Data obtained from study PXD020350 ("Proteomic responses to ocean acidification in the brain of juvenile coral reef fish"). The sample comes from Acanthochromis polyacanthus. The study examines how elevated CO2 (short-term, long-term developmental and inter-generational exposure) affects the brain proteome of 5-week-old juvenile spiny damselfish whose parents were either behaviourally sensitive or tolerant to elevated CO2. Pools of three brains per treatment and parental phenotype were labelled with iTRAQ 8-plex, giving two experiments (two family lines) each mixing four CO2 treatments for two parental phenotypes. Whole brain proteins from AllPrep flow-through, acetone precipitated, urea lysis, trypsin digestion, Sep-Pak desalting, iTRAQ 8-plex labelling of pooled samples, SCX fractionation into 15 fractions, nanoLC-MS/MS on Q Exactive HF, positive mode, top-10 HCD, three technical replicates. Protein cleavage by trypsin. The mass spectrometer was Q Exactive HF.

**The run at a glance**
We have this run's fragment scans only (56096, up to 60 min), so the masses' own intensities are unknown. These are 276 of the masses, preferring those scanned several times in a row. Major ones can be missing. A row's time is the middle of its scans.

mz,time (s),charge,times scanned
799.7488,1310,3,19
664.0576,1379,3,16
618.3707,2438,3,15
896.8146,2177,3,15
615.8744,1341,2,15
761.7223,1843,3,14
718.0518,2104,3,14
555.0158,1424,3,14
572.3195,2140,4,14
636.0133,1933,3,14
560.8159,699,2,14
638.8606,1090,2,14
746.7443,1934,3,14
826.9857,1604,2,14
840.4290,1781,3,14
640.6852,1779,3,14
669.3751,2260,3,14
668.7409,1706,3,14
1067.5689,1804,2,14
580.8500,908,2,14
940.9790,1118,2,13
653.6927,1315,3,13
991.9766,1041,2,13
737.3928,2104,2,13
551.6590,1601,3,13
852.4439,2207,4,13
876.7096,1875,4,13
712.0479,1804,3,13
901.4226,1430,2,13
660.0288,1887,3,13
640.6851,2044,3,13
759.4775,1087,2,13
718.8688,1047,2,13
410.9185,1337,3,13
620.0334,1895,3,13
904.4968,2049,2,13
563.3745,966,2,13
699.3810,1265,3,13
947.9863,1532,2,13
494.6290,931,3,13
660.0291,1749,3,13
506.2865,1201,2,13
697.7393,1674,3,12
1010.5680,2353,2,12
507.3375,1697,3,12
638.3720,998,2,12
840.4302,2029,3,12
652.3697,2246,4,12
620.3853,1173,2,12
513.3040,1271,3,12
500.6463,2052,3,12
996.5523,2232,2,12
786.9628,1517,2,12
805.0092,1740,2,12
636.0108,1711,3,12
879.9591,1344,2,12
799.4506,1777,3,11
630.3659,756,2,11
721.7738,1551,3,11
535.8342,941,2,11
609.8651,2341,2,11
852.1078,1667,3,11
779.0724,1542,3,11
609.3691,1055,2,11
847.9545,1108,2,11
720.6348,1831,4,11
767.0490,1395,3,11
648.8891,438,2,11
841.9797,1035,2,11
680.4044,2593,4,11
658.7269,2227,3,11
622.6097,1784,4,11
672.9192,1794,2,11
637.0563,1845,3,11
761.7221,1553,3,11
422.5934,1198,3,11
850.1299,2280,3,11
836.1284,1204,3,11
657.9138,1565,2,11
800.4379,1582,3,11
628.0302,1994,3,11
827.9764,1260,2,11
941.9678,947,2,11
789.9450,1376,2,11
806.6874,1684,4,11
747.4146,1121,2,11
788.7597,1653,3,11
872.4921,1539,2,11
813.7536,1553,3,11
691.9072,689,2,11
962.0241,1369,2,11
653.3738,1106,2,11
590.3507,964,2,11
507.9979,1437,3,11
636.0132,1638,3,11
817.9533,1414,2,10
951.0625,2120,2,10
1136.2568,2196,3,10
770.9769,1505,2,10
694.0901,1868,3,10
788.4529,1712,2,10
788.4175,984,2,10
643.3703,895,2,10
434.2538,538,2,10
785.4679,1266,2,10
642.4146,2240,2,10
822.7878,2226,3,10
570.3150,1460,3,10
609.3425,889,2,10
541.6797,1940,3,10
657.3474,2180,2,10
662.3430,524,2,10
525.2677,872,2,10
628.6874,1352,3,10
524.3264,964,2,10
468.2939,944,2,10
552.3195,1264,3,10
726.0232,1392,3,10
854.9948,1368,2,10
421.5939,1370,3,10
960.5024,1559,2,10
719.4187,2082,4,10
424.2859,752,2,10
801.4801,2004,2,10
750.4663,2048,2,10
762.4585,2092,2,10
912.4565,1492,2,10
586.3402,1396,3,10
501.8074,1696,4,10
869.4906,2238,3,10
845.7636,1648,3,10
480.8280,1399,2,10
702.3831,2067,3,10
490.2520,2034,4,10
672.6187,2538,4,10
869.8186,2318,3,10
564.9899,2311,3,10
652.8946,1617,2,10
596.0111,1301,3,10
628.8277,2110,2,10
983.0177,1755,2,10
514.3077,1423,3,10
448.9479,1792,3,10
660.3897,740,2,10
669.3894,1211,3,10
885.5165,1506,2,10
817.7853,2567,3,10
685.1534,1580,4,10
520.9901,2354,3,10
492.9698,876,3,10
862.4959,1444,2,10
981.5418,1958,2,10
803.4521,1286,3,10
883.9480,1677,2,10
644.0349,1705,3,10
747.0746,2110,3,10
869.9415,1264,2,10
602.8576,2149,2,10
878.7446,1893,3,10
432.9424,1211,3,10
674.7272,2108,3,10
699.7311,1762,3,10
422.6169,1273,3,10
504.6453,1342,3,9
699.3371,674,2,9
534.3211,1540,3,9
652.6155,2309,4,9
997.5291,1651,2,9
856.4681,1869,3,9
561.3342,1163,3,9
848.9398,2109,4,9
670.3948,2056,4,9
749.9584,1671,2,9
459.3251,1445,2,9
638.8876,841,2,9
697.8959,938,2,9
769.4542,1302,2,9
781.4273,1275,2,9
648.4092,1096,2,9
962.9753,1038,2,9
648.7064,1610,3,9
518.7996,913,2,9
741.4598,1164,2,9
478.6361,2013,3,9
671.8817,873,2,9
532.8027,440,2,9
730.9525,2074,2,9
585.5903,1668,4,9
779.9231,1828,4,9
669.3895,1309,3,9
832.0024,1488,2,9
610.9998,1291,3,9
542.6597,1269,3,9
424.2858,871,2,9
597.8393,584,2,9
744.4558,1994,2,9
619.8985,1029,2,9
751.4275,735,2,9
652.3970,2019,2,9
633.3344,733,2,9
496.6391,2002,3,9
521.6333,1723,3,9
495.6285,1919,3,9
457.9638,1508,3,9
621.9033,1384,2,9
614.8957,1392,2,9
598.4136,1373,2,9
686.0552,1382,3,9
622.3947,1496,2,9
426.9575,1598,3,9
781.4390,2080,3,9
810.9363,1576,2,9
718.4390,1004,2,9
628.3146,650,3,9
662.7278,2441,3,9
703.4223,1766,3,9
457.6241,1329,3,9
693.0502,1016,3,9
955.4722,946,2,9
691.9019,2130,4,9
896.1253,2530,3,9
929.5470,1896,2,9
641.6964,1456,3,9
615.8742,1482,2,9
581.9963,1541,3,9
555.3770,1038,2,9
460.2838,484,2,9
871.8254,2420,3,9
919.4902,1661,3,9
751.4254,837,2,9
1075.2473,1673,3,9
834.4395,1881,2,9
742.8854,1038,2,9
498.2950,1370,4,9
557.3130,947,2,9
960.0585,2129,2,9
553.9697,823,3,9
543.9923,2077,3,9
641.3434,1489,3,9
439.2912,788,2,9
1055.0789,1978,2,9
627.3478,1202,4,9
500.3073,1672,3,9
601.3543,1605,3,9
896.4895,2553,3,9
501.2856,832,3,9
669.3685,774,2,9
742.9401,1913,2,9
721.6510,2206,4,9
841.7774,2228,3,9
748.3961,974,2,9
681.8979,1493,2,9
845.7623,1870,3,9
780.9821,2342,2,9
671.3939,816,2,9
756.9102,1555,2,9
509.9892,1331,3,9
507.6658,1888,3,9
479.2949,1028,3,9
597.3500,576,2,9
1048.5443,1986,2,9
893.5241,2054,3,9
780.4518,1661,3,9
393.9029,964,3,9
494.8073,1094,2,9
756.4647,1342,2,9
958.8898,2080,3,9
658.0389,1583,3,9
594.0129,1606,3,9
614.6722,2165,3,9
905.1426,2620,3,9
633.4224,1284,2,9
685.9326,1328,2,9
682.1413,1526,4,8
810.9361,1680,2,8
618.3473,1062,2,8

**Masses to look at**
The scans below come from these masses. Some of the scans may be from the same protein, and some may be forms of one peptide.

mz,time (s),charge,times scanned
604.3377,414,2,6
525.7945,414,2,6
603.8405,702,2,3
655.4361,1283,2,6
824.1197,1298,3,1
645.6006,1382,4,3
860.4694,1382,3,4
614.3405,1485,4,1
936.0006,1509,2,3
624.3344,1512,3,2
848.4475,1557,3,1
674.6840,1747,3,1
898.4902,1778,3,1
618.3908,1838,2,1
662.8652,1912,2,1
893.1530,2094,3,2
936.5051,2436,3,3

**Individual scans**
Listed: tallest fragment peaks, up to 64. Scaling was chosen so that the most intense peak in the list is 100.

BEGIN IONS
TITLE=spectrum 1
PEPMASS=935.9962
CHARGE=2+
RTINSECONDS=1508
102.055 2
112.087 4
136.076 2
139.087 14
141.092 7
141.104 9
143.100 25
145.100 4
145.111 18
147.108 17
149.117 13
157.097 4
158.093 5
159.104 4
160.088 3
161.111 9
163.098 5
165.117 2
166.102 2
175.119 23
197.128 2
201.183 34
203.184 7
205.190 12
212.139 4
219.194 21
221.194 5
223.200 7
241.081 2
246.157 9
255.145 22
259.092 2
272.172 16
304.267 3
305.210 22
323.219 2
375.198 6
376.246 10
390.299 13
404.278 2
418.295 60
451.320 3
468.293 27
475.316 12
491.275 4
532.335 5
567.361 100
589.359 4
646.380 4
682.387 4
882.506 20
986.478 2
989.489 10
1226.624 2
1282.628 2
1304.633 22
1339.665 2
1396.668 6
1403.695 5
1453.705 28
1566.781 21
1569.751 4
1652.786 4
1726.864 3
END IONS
Top hit: [iTRAQ8plex]-IGGGGGGGGDSLDVPVPR
Estimated confidence: almost certain
Source protein: Far upstream element (FUSE) binding protein 1 (A0A3Q1F884)
Explained peaks: {"y1": 175.12, "y2": 272.17, "y4": 468.29, "y5": 567.36, "y6": 682.39, "y8": 882.51, "y14": 1282.63, "y15": 1339.67, "y16": 1396.67, "y17": 1453.71, "b1": 418.30, "b2": 475.32, "b3": 532.34, "b4": 589.36, "b5": 646.38, "b10": 989.49, "b13": 1304.63, "b14": 1403.70, "y1-NH3": 158.09, "y2-NH3": 255.15, "a1": 390.30, "internal VP": 197.13, "imm(R-NH3)": 112.09, "tag ion": 305.21}

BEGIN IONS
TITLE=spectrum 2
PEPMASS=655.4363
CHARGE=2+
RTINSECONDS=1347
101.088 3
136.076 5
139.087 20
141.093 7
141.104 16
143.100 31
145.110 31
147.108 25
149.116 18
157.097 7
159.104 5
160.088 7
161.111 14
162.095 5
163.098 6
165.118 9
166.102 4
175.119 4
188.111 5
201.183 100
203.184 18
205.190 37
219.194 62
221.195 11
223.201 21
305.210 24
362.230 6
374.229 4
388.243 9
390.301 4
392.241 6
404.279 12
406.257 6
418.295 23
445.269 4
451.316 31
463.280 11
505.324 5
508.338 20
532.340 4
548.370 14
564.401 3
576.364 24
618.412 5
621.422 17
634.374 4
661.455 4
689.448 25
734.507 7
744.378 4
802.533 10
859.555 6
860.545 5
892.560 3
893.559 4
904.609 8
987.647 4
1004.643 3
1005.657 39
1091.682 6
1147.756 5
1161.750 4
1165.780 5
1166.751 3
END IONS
Top hit: [iTRAQ8plex]-TGLIIGK[iTRAQ8plex]
Estimated confidence: almost certain
Source protein: Far upstream element (FUSE) binding protein 1 (A0A3Q1F884)
Explained peaks: {"y1": 451.32, "y2": 508.34, "y3": 621.42, "y4": 734.51, "y6": 904.61, "b1": 406.26, "b2": 463.28, "b3": 576.36, "b4": 689.45, "b5": 802.53, "b6": 859.56, "b2-H2O": 445.27, "a3": 548.37, "a4": 661.46, "tag ion": 305.21}

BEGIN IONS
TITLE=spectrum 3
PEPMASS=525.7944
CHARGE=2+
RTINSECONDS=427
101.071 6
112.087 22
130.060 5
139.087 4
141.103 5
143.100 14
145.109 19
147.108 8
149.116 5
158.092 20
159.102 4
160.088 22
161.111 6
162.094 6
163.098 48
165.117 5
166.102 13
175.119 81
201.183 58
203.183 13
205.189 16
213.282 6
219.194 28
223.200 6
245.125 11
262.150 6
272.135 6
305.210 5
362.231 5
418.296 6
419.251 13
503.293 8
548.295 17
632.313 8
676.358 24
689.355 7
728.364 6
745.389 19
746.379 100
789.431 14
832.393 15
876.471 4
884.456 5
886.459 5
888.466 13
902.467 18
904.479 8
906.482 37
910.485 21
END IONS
Top hit: [iTRAQ8plex]-GGEQISR
Estimated confidence: about even
Alternatives: [iTRAQ8plex]-GGEQLSR (about even)
These differ only by I and L, which have the same mass.
Source protein: Far upstream element (FUSE) binding protein 1 (A0A3Q1F884)
Explained peaks (best match): {"y1": 175.12, "y2": 262.15, "y4": 503.29, "y6": 689.36, "b1": 362.23, "b2": 419.25, "b3": 548.30, "b4": 676.36, "b5": 789.43, "b6": 876.47, "y1-NH3": 158.09, "y2-NH3": 245.13, "imm(Q)": 101.07, "imm(R-NH3)": 112.09, "tag ion": 305.21}

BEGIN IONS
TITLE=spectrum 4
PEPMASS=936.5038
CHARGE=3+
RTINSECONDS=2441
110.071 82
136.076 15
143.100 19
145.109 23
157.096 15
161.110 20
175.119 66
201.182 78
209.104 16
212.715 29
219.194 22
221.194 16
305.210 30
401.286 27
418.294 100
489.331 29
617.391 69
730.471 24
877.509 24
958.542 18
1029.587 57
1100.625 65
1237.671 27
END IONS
Top hit: [iTRAQ8plex]-IAQIM[Oxidation]GPPDQAQHAAEIISDLLR
Estimated confidence: almost certain
Source protein: Far upstream element (FUSE) binding protein 1 (A0A3Q1F884)
Explained peaks: {"y1": 175.12, "y3": 401.29, "y8": 958.54, "y9": 1029.59, "y10": 1100.63, "y11": 1237.67, "b1": 418.29, "b2": 489.33, "b3": 617.39, "b4": 730.47, "b5": 877.51, "internal HA": 209.10, "imm(H)": 110.07, "tag ion": 305.21}

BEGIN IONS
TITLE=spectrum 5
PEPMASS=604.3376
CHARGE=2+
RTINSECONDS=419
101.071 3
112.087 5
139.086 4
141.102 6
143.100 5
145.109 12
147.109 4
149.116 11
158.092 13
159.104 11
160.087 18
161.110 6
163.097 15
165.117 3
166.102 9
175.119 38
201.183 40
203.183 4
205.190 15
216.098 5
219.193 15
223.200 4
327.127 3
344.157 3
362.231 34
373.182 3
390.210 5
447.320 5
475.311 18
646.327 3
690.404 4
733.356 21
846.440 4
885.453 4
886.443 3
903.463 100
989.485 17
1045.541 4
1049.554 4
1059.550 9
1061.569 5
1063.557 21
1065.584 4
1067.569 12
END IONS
Top hit: [iTRAQ8plex]-GISQQSGAR
Estimated confidence: almost certain
Source protein: Far upstream element (FUSE) binding protein 1 (A0A3Q1F884)
Explained peaks: {"y1": 175.12, "y4": 390.21, "y6": 646.33, "y7": 733.36, "y8": 846.44, "b1": 362.23, "b2": 475.31, "b4": 690.40, "y1-NH3": 158.09, "y4-NH3": 373.18, "a2": 447.32, "internal SGA": 216.10, "internal SQQ": 344.16, "imm(Q)": 101.07, "imm(R-NH3)": 112.09}

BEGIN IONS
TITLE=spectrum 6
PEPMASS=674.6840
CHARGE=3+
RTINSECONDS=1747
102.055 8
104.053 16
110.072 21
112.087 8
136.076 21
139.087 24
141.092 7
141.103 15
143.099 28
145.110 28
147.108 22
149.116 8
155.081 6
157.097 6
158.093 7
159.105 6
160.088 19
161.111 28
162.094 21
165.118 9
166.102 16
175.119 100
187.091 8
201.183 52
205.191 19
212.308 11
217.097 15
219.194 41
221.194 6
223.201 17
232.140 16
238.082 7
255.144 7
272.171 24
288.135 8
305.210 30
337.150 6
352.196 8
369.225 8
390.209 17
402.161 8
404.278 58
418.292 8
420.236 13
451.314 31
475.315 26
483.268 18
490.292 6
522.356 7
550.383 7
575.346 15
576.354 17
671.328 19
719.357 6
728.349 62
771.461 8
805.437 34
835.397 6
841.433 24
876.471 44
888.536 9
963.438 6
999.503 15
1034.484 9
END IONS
Top hit: [iTRAQ8plex]-VATNDAFSAIGGMGGPPR
Estimated confidence: almost certain
Source protein: Far upstream element (FUSE) binding protein 1 (A0A3Q1F884)
Explained peaks: {"y1": 175.12, "y2": 272.17, "y3": 369.23, "y5": 483.27, "y7": 671.33, "y8": 728.35, "y9": 841.43, "y11": 999.50, "b1": 404.28, "b2": 475.32, "b5": 805.44, "b6": 876.47, "y1-NH3": 158.09, "y2-NH3": 255.14, "y3-NH3": 352.20, "internal GP": 155.08, "internal ATND": 402.16, "imm(M)": 104.05, "imm(R-NH3)": 112.09, "tag ion": 305.21}

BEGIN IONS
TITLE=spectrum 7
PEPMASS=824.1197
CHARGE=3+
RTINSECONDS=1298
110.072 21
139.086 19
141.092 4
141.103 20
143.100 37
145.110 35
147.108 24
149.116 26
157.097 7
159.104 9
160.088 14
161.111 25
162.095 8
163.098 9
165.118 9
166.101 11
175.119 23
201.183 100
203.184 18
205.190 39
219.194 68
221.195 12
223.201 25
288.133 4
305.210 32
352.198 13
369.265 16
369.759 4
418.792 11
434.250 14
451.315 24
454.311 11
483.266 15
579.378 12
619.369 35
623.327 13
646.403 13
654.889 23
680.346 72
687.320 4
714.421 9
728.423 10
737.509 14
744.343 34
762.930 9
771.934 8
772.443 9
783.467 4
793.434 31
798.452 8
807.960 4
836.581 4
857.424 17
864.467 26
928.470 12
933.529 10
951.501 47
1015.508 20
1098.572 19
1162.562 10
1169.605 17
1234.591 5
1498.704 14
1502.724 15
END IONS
Top hit: [iTRAQ8plex]-K[iTRAQ8plex]VATNDAFSAIGGM[Oxidation]GGPPR
Estimated confidence: highly likely
Source protein: Far upstream element (FUSE) binding protein 1 (A0A3Q1F884)
Explained peaks: {"y1": 175.12, "y5": 483.27, "y7": 687.32, "y8": 744.34, "y9": 857.42, "y10": 928.47, "y11": 1015.51, "y12": 1162.56, "b1": 737.51, "b1++": 369.27, "b2": 836.58, "b2++": 418.79, "b3++": 454.31, "b6++": 619.37, "b7++": 654.89, "b8++": 728.42, "b9++": 771.93, "y3-NH3": 352.20, "y7-CH4SO": 623.33, "y8-CH4SO": 680.35, "y10-CH4SO": 864.47, "y11-CH4SO": 951.50, "y12-CH4SO": 1098.57, "y13-CH4SO": 1169.61, "b9-H2O++": 762.93, "b10-H2O++": 798.45, "tag ion": 305.21, "b9++ isotope": 772.44}

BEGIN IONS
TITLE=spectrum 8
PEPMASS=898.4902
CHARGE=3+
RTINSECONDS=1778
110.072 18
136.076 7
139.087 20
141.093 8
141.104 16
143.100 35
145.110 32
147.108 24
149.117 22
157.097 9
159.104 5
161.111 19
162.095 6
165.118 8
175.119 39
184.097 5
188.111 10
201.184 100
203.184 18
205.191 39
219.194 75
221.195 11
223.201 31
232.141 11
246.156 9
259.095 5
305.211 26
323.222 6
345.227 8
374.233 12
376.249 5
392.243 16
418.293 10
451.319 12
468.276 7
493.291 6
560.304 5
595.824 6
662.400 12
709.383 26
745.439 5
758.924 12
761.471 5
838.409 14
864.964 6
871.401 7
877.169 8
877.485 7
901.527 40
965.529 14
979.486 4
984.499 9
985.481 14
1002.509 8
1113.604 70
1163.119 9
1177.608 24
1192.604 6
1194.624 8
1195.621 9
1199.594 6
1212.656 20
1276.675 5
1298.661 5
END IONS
Top hit: [iTRAQ8plex]-STSEEFK[iTRAQ8plex]VPDGM[Oxidation]VGFIIGR
Estimated confidence: highly likely
Source protein: Far upstream element (FUSE) binding protein 1 (A0A3Q1F884)
Explained peaks: {"y1": 175.12, "y2": 232.14, "y3": 345.23, "y6": 662.40, "y7": 761.47, "y9": 965.53, "y11": 1177.61, "y12": 1276.68, "b1": 392.24, "b2": 493.29, "b5": 838.41, "b6": 985.48, "b7++": 709.38, "b8++": 758.92, "b10++": 864.96, "y9-CH4SO": 901.53, "y11-CH4SO": 1113.60, "tag ion": 305.21}

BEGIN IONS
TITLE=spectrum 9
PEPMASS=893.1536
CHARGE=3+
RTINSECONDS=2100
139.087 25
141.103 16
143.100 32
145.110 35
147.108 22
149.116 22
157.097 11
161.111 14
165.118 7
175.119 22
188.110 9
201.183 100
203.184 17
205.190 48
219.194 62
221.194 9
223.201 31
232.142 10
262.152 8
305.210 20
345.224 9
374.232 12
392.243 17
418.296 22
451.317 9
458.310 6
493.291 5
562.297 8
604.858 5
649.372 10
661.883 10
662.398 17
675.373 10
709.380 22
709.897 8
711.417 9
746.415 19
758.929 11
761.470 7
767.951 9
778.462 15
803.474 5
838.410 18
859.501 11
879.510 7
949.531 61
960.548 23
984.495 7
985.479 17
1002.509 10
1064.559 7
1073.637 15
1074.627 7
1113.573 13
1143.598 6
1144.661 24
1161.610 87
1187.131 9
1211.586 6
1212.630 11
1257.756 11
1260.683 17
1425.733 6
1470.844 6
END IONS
Compared with scan 8, the neutral mass is about 16.01 Da lighter. Shared peaks include scan 8's b5, b6, b8++, y1, y2, y3, y6 and y7. Shifted by that mass: scan 8's y9 to 949.53, y11 to 1161.61, y12 to 1260.68.
Top hit: [iTRAQ8plex]-STSEEFK[iTRAQ8plex]VPDGMVGFIIGR
Estimated confidence: almost certain
Source protein: Far upstream element (FUSE) binding protein 1 (A0A3Q1F884)
Explained peaks: {"y1": 175.12, "y2": 232.14, "y3": 345.22, "y4": 458.31, "y6": 662.40, "y7": 761.47, "y9": 949.53, "y10": 1064.56, "y11": 1161.61, "y12": 1260.68, "y18++": 1143.60, "b1": 392.24, "b2": 493.29, "b5": 838.41, "b6": 985.48, "b8++": 758.93}
Probably co-isolated: [iTRAQ8plex]-INK[iTRAQ8plex]EDNVLAITLALQTASR [z=3] - y2 262.15, y5 562.30, y7 746.42, y8 859.50, y9 960.55, y10 1073.64, y12 1257.76

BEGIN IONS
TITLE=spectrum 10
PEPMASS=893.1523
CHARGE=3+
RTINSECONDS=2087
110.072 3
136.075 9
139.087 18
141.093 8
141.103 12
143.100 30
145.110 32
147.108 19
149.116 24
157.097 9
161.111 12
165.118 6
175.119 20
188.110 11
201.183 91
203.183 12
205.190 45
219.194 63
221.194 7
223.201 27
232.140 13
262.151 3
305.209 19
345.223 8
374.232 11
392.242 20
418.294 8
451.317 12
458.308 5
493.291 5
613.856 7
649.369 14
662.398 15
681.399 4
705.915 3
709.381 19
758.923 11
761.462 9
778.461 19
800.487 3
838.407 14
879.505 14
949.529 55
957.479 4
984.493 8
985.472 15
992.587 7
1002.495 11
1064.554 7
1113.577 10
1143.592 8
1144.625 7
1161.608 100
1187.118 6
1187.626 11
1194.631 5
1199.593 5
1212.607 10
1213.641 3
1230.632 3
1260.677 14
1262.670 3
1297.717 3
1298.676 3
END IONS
The same precursor as scan 9 and at about the same time. Recurring here: that scan's y4, y6, y7, y9, y10, y11, y12 and y18++.
Top hit: [iTRAQ8plex]-STSEEFK[iTRAQ8plex]VPDGMVGFIIGR
Estimated confidence: almost certain
Source protein: Far upstream element (FUSE) binding protein 1 (A0A3Q1F884)
Explained peaks: {"y1": 175.12, "y2": 232.14, "y3": 345.22, "y4": 458.31, "y6": 662.40, "y7": 761.46, "y9": 949.53, "y10": 1064.55, "y11": 1161.61, "y12": 1260.68, "y18++": 1143.59, "b1": 392.24, "b2": 493.29, "b5": 838.41, "b6": 985.47, "b8++": 758.92, "a6": 957.48, "tag ion": 305.21}
Probably co-isolated: [iTRAQ8plex]-REPLPSLEAIYLITPTEK[iTRAQ8plex] [z=3] - y1 451.32, y4 778.46, b4 800.49, y5 879.51, y6 992.59

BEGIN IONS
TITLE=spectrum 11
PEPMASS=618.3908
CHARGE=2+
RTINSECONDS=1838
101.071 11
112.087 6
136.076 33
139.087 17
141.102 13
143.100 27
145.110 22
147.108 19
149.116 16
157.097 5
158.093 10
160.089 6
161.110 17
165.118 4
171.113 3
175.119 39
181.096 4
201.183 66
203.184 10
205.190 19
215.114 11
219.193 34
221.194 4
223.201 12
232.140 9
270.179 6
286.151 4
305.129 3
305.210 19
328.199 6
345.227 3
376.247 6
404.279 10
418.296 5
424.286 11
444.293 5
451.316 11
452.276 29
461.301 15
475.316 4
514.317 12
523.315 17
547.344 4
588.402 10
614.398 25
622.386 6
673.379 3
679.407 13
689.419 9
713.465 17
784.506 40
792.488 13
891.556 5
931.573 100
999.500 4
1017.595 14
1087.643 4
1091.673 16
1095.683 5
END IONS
Top hit: [iTRAQ8plex]-FAVGIVIGR
Estimated confidence: almost certain
Source protein: Far upstream element (FUSE) binding protein 1 (A0A3Q1F884)
Explained peaks: {"y1": 175.12, "y2": 232.14, "y3": 345.23, "y4": 444.29, "y6": 614.40, "y7": 713.47, "y8": 784.51, "b1": 452.28, "b2": 523.32, "b3": 622.39, "b4": 679.41, "b5": 792.49, "b6": 891.56, "y1-NH3": 158.09, "y2-NH3": 215.11, "y3-NH3": 328.20, "a1": 424.29, "internal VGI": 270.18, "imm(R-NH3)": 112.09, "tag ion": 305.21}

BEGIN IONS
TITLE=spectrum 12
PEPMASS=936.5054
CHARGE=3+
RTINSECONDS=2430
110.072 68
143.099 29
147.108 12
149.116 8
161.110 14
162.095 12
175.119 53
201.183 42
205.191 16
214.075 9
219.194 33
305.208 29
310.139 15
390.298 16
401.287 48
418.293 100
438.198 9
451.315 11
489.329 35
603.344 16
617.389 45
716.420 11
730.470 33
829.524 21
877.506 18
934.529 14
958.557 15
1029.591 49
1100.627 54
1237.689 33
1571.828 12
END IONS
The same precursor as scan 4 and at about the same time. Recurring here: that scan's b4, b5, y1, y3, y8, y9, y10 and y11.
Top hit: [iTRAQ8plex]-IAQIM[Oxidation]GPPDQAQHAAEIISDLLR
Estimated confidence: almost certain
Source protein: Far upstream element (FUSE) binding protein 1 (A0A3Q1F884)
Explained peaks: {"y1": 175.12, "y3": 401.29, "y5": 603.34, "y6": 716.42, "y7": 829.52, "y8": 958.56, "y9": 1029.59, "y10": 1100.63, "y11": 1237.69, "b1": 418.29, "b2": 489.33, "b3": 617.39, "b4": 730.47, "b5": 877.51, "b6": 934.53, "a1": 390.30, "internal PPD": 310.14, "internal PPDQ": 438.20, "imm(H)": 110.07}

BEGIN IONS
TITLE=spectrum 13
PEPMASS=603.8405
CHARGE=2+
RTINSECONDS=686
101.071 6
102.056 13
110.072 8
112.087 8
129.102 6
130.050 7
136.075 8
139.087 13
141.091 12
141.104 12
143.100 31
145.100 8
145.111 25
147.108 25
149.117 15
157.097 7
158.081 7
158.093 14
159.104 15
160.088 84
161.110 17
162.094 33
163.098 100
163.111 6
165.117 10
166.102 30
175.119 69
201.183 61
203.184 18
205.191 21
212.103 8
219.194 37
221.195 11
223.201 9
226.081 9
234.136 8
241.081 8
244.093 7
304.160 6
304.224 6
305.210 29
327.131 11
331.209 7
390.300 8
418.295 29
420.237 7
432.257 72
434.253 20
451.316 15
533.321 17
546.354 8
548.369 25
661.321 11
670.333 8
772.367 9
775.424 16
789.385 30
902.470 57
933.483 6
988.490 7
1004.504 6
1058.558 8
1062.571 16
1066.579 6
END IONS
Top hit: [iTRAQ8plex]-IQNDTGVR
Estimated confidence: almost certain
Source protein: Far upstream element (FUSE) binding protein 1 (A0A3Q1F884)
Explained peaks: {"y1": 175.12, "y3": 331.21, "y4": 432.26, "y6": 661.32, "y7": 789.39, "b1": 418.30, "b2": 546.35, "b4": 775.42, "b6": 933.48, "y1-NH3": 158.09, "a1": 390.30, "imm(Q)": 101.07, "imm(R-NH3)": 112.09, "tag ion": 305.21}

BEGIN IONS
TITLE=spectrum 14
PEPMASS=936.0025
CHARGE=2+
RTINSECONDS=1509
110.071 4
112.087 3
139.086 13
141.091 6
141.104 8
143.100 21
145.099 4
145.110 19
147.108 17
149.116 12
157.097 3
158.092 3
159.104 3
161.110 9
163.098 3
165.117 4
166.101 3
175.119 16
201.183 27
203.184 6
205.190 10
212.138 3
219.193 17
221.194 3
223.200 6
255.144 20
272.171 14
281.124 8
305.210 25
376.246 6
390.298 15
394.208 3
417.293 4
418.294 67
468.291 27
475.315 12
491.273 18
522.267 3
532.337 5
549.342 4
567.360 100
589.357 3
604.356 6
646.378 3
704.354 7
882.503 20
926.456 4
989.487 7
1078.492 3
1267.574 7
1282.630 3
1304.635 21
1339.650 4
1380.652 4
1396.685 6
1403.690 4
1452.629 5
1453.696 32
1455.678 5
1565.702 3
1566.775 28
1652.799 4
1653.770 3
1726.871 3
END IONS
Same precursor as scan 1 and at about the same time. Shared peaks include that scan's y2, y4, y5, y8, y14, y15, y16 and y17.
Top hit: [iTRAQ8plex]-IGGGGGGGGDSLDVPVPR
Estimated confidence: almost certain
Source protein: Far upstream element (FUSE) binding protein 1 (A0A3Q1F884)
Explained peaks: {"y1": 175.12, "y2": 272.17, "y4": 468.29, "y5": 567.36, "y8": 882.50, "y14": 1282.63, "y15": 1339.65, "y16": 1396.69, "y17": 1453.70, "b1": 418.29, "b2": 475.32, "b3": 532.34, "b4": 589.36, "b5": 646.38, "b10": 989.49, "b13": 1304.64, "b14": 1403.69, "y1-NH3": 158.09, "y2-NH3": 255.14, "a1": 390.30, "imm(R-NH3)": 112.09, "tag ion": 305.21}

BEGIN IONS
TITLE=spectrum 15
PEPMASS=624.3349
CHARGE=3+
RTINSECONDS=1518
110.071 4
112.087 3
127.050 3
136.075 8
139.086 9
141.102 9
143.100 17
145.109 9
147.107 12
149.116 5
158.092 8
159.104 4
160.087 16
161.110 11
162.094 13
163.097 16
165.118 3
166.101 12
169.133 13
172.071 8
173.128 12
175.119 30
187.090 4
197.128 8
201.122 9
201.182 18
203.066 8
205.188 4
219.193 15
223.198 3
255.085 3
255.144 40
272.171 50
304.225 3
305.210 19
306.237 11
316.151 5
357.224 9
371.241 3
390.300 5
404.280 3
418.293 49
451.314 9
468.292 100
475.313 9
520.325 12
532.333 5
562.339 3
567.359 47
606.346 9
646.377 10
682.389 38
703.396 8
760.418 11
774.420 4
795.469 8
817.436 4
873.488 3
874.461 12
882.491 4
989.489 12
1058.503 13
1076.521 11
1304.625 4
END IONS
Same neutral mass as scan 1, in a different charge state and at about the same time. Recurring here: that scan's b10, b13, y1, y2, y4, y5, y6 and y8.
Top hit: [iTRAQ8plex]-IGGGGGGGGDSLDVPVPR
Estimated confidence: almost certain
Source protein: Far upstream element (FUSE) binding protein 1 (A0A3Q1F884)
Explained peaks: {"y1": 175.12, "y2": 272.17, "y3": 371.24, "y4": 468.29, "y5": 567.36, "y6": 682.39, "y7": 795.47, "y8": 882.49, "b1": 418.29, "b2": 475.31, "b3": 532.33, "b5": 646.38, "b6": 703.40, "b7": 760.42, "b8": 817.44, "b9": 874.46, "b10": 989.49, "b11": 1076.52, "b13": 1304.63, "y1-NH3": 158.09, "y2-NH3": 255.14, "b11-H2O": 1058.50, "a1": 390.30, "internal VP-CO": 169.13, "internal GGG": 172.07, "internal SL-CO": 173.13, "internal VP": 197.13, "internal SL": 201.12, "internal DS": 203.07, "imm(R-NH3)": 112.09, "tag ion": 305.21}

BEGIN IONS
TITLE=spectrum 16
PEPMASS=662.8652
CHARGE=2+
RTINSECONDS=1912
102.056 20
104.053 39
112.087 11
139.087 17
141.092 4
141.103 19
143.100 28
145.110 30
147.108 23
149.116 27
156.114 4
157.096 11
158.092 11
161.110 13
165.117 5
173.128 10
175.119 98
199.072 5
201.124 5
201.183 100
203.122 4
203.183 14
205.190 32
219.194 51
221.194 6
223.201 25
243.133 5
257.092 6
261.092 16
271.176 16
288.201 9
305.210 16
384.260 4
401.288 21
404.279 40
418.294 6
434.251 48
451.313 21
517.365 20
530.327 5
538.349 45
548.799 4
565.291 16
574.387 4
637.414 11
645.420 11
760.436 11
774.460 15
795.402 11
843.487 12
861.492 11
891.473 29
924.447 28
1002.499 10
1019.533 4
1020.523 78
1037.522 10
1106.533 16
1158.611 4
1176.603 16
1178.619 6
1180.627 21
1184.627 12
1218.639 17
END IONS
Top hit: [iTRAQ8plex]-EMVMELIR
Estimated confidence: almost certain
Source protein: Far upstream element (FUSE) binding protein 1 (A0A3Q1F884)
Explained peaks: {"y1": 175.12, "y2": 288.20, "y3": 401.29, "y4": 530.33, "y6": 760.44, "y7": 891.47, "b1": 434.25, "b2": 565.29, "b4": 795.40, "b5": 924.45, "b6": 1037.52, "y1-NH3": 158.09, "y2-NH3": 271.18, "y3-NH3": 384.26, "imm(E)": 102.06, "imm(M)": 104.05, "imm(R-NH3)": 112.09, "tag ion": 305.21}

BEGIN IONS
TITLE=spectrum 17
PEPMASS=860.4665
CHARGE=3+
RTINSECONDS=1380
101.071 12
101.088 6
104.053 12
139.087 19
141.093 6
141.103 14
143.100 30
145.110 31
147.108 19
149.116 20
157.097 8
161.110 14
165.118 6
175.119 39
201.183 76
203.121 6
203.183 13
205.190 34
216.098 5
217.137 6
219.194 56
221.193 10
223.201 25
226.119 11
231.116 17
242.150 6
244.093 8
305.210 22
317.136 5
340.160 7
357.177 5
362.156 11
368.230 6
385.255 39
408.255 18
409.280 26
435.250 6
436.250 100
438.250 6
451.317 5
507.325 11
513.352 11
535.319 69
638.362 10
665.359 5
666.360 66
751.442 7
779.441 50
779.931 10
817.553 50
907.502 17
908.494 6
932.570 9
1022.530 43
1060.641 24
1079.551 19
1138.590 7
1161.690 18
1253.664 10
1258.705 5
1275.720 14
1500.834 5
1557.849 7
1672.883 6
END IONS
Top hit: [iTRAQ8plex]-MVMIQDGPQNTGADK[iTRAQ8plex]PLR
Estimated confidence: almost certain
Source protein: Far upstream element (FUSE) binding protein 1 (A0A3Q1F884)
Explained peaks: {"y1": 175.12, "y3": 385.26, "y4": 817.55, "y4++": 409.28, "y5": 932.57, "y7": 1060.64, "y8": 1161.69, "y9": 1275.72, "y9++": 638.36, "y11": 1500.83, "y12": 1557.85, "y13": 1672.88, "b1": 436.25, "b2": 535.32, "b3": 666.36, "b4": 779.44, "b5": 907.50, "b6": 1022.53, "b7": 1079.55, "y3-NH3": 368.23, "y9-NH3": 1258.71, "a1": 408.26, "a2": 507.33, "internal VM-CO": 203.12, "internal NT": 216.10, "internal PQ": 226.12, "internal VM": 231.12, "internal IQ": 242.15, "internal QD": 244.09, "internal PQN": 340.16, "internal IQD": 357.18, "imm(Q)": 101.07, "imm(M)": 104.05, "tag ion": 305.21}

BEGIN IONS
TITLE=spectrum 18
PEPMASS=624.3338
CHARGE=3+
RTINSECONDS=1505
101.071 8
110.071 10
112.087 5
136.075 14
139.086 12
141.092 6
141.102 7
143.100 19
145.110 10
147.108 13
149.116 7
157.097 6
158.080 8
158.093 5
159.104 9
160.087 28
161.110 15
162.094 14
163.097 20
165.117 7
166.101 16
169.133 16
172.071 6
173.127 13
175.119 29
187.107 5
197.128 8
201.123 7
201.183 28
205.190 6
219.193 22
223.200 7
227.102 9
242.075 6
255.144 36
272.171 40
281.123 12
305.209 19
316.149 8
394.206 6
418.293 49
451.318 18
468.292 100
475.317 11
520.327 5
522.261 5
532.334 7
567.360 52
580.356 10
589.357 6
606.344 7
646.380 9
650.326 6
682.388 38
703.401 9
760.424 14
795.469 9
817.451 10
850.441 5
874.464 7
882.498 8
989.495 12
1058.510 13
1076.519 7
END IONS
Same neutral mass as scan 1, in a different charge state and at about the same time. Recurring here: scan 1's b5, b10, y1, y2, y4, y5, y6 and y8.
Top hit: [iTRAQ8plex]-IGGGGGGGGDSLDVPVPR
Estimated confidence: almost certain
Source protein: Far upstream element (FUSE) binding protein 1 (A0A3Q1F884)
Explained peaks: {"y1": 175.12, "y2": 272.17, "y4": 468.29, "y5": 567.36, "y6": 682.39, "y7": 795.47, "y8": 882.50, "b1": 418.29, "b2": 475.32, "b3": 532.33, "b4": 589.36, "b5": 646.38, "b6": 703.40, "b7": 760.42, "b8": 817.45, "b9": 874.46, "b10": 989.50, "b11": 1076.52, "y1-NH3": 158.09, "y2-NH3": 255.14, "b11-H2O": 1058.51, "internal VP-CO": 169.13, "internal GGG": 172.07, "internal SL-CO": 173.13, "internal VP": 197.13, "internal SL": 201.12, "internal DSL": 316.15, "imm(R-NH3)": 112.09, "tag ion": 305.21}

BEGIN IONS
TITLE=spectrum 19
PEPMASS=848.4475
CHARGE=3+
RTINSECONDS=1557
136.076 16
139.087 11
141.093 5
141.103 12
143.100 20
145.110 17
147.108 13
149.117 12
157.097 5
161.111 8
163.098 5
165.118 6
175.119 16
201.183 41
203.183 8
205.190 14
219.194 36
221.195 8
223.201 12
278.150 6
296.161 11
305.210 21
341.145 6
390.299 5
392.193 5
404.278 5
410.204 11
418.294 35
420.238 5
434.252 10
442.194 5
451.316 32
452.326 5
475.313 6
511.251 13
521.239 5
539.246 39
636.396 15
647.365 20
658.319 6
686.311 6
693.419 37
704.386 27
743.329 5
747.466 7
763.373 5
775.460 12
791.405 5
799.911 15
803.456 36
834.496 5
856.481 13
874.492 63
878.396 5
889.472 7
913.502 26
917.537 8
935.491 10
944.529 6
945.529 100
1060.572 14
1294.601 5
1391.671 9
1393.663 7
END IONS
Top hit: [iTRAQ8plex]-IGGDGVAAPPTNEFGYGGQK[iTRAQ8plex]
Estimated confidence: almost certain
Source protein: Far upstream element (FUSE) binding protein 1 (A0A3Q1F884)
Explained peaks: {"y1": 451.32, "y3": 636.40, "y4": 693.42, "y5": 856.48, "y6": 913.50, "y7": 1060.57, "y12++": 799.91, "b1": 418.29, "b2": 475.31, "b4": 647.37, "b5": 704.39, "b6": 803.46, "b7": 874.49, "b8": 945.53, "a1": 390.30, "a6": 775.46, "a8": 917.54, "internal GV": 157.10, "internal PPT-H2O": 278.15, "internal PPT": 296.16, "internal PPTN": 410.20, "internal PTNE": 442.19, "internal PPTNE": 539.25, "internal PPTNEF": 686.31, "imm(Y)": 136.08, "tag ion": 305.21}

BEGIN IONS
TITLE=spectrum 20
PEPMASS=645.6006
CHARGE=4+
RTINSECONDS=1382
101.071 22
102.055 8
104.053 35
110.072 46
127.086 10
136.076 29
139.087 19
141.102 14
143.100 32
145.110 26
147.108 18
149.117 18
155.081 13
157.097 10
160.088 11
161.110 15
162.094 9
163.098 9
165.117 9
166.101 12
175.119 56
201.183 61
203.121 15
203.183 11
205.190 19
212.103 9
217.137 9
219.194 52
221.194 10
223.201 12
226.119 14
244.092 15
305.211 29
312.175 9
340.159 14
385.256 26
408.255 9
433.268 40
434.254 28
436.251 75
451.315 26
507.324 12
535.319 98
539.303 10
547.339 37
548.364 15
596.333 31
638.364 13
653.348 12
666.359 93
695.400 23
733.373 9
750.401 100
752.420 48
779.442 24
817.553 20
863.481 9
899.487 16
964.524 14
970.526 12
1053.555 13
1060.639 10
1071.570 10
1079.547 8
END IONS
Same neutral mass as scan 17, in a different charge state and at about the same time. Shared peaks include scan 17's b3, b4, b7, y1, y3, y4, y7 and y9++.
Top hit: [iTRAQ8plex]-MVMIQDGPQNTGADK[iTRAQ8plex]PLR
Estimated confidence: almost certain
Source protein: Far upstream element (FUSE) binding protein 1 (A0A3Q1F884)
Explained peaks: {"y1": 175.12, "y3": 385.26, "y4": 817.55, "y7": 1060.64, "y9++": 638.36, "b1": 436.25, "b2": 535.32, "b3": 666.36, "b4": 779.44, "b7": 1079.55, "a1": 408.26, "a2": 507.32, "internal GAD": 244.09, "internal PQN": 340.16, "imm(Q)": 101.07, "imm(M)": 104.05, "tag ion": 305.21}
Probably co-isolated: [iTRAQ8plex]-QYVGFATLPNQVHR [z=3] - y2 312.18, y4 539.30, b2 596.33, y5 653.35, b3 695.40, y6 750.40, b4 752.42, y7 863.48, b5 899.49, y8 964.52, b6 970.53, b7 1071.57

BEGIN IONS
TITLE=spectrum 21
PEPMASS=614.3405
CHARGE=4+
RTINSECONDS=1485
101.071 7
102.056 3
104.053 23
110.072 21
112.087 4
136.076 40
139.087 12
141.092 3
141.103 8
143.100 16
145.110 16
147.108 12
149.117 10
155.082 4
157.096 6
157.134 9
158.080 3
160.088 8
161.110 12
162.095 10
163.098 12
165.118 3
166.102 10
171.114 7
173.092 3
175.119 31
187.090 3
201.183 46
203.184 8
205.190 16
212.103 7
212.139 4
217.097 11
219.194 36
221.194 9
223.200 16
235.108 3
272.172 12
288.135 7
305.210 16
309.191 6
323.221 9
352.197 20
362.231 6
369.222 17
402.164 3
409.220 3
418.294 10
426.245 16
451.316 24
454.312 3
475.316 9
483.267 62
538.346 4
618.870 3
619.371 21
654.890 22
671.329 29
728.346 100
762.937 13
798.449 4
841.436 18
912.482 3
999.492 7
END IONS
Compared with scan 7, this peptide measures about 16.00 Da lighter. Recurring here: that scan's b3++, b6++, b7++, y1 and y5. Moved by the same mass: scan 7's y7 to 671.33, y8 to 728.35, y9 to 841.44, y10 to 912.48, y11 to 999.49.
Top hit: [iTRAQ8plex]-K[iTRAQ8plex]VATNDAFSAIGGMGGPPR
Estimated confidence: almost certain
Source protein: Far upstream element (FUSE) binding protein 1 (A0A3Q1F884)
Explained peaks: {"y1": 175.12, "y2": 272.17, "y3": 369.22, "y4": 426.25, "y5": 483.27, "y7": 671.33, "y8": 728.35, "y9": 841.44, "y10": 912.48, "y11": 999.49, "b3++": 454.31, "b6++": 619.37, "b7++": 654.89, "y3-NH3": 352.20, "y4-NH3": 409.22, "b9-H2O++": 762.94, "b10-H2O++": 798.45, "internal GP": 155.08, "internal VA": 171.11, "internal AT": 173.09, "internal GGP": 212.10, "internal FS-H2O": 217.10, "internal FS": 235.11, "internal ATND": 402.16, "imm(M)": 104.05, "imm(R-NH3)": 112.09}

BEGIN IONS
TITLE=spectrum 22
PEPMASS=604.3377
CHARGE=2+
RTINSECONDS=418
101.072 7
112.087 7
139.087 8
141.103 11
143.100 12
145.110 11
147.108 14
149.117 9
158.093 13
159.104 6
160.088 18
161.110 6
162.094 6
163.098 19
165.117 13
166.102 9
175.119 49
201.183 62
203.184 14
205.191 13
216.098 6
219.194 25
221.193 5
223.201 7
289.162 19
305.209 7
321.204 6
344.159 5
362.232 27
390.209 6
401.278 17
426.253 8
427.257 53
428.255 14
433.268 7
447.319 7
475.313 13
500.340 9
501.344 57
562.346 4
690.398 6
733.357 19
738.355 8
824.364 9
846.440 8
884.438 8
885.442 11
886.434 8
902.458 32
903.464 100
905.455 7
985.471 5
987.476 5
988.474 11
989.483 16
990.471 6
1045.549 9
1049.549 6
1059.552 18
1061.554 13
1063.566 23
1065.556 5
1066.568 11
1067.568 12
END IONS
Same precursor as scan 5 and at about the same time. Recurring here: that scan's b1, b2, b4, y1, y4, y7 and y8.
Top hit: [iTRAQ8plex]-GISQQSGAR
Estimated confidence: almost certain
Source protein: Far upstream element (FUSE) binding protein 1 (A0A3Q1F884)
Explained peaks: {"y1": 175.12, "y4": 390.21, "y7": 733.36, "y8": 846.44, "b1": 362.23, "b2": 475.31, "b3": 562.35, "b4": 690.40, "y1-NH3": 158.09, "a2": 447.32, "imm(Q)": 101.07, "imm(R-NH3)": 112.09, "tag ion": 305.21}

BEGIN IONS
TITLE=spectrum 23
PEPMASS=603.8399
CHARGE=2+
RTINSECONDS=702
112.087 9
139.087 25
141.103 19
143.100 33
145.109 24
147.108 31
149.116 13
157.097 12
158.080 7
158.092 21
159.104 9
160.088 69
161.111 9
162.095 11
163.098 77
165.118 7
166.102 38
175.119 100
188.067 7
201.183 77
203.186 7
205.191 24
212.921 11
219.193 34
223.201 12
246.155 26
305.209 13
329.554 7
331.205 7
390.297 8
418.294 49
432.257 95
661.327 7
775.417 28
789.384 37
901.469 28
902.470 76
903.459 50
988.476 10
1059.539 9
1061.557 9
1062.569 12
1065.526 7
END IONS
The same precursor as scan 13 and at about the same time. Shared peaks include that scan's b1, b4, y1, y3, y4, y6 and y7.
Top hit: [iTRAQ8plex]-IQNDTGVR
Estimated confidence: almost certain
Source protein: Far upstream element (FUSE) binding protein 1 (A0A3Q1F884)
Explained peaks: {"y1": 175.12, "y3": 331.21, "y4": 432.26, "y6": 661.33, "y7": 789.38, "b1": 418.29, "b4": 775.42, "y1-NH3": 158.09, "a1": 390.30, "imm(R-NH3)": 112.09, "tag ion": 305.21}

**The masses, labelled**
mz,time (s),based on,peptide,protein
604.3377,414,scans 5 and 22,[iTRAQ8plex]-GISQQSGAR,Far upstream element (FUSE) binding protein 1 (A0A3Q1F884)
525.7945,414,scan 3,[iTRAQ8plex]-GGEQISR (I or L uncertain),Far upstream element (FUSE) binding protein 1 (A0A3Q1F884)
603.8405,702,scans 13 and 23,[iTRAQ8plex]-IQNDTGVR,Far upstream element (FUSE) binding protein 1 (A0A3Q1F884)
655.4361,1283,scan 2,[iTRAQ8plex]-TGLIIGK[iTRAQ8plex],Far upstream element (FUSE) binding protein 1 (A0A3Q1F884)
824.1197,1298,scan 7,[iTRAQ8plex]-K[iTRAQ8plex]VATNDAFSAIGGM[Oxidation]GGPPR,Far upstream element (FUSE) binding protein 1 (A0A3Q1F884)
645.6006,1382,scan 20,[iTRAQ8plex]-MVMIQDGPQNTGADK[iTRAQ8plex]PLR,Far upstream element (FUSE) binding protein 1 (A0A3Q1F884)
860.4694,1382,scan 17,[iTRAQ8plex]-MVMIQDGPQNTGADK[iTRAQ8plex]PLR,Far upstream element (FUSE) binding protein 1 (A0A3Q1F884)
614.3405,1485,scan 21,[iTRAQ8plex]-K[iTRAQ8plex]VATNDAFSAIGGMGGPPR,Far upstream element (FUSE) binding protein 1 (A0A3Q1F884)
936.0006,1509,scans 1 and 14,[iTRAQ8plex]-IGGGGGGGGDSLDVPVPR,Far upstream element (FUSE) binding protein 1 (A0A3Q1F884)
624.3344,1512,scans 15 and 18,[iTRAQ8plex]-IGGGGGGGGDSLDVPVPR,Far upstream element (FUSE) binding protein 1 (A0A3Q1F884)
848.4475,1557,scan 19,[iTRAQ8plex]-IGGDGVAAPPTNEFGYGGQK[iTRAQ8plex],Far upstream element (FUSE) binding protein 1 (A0A3Q1F884)
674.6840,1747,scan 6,[iTRAQ8plex]-VATNDAFSAIGGMGGPPR,Far upstream element (FUSE) binding protein 1 (A0A3Q1F884)
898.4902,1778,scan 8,[iTRAQ8plex]-STSEEFK[iTRAQ8plex]VPDGM[Oxidation]VGFIIGR,Far upstream element (FUSE) binding protein 1 (A0A3Q1F884)
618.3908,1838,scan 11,[iTRAQ8plex]-FAVGIVIGR,Far upstream element (FUSE) binding protein 1 (A0A3Q1F884)
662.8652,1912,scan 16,[iTRAQ8plex]-EMVMELIR,Far upstream element (FUSE) binding protein 1 (A0A3Q1F884)
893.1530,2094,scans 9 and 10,[iTRAQ8plex]-STSEEFK[iTRAQ8plex]VPDGMVGFIIGR,Far upstream element (FUSE) binding protein 1 (A0A3Q1F884)
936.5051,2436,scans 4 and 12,[iTRAQ8plex]-IAQIM[Oxidation]GPPDQAQHAAEIISDLLR,Far upstream element (FUSE) binding protein 1 (A0A3Q1F884)

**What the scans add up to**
- Scans 1, 2, 3, 4, 5, 6, 7, 8, 9, 10, 11, 12, 13, 14, 15, 16, 17, 18, 19, 20, 21, 22 and 23: 13 peptides of Far upstream element (FUSE) binding protein 1 (A0A3Q1F884). These scans cover residues 36-55, 68-112, 206-223, 236-243, 258-284, 292-299, 313-335, 378-384 and 391-399 of its 675 residues.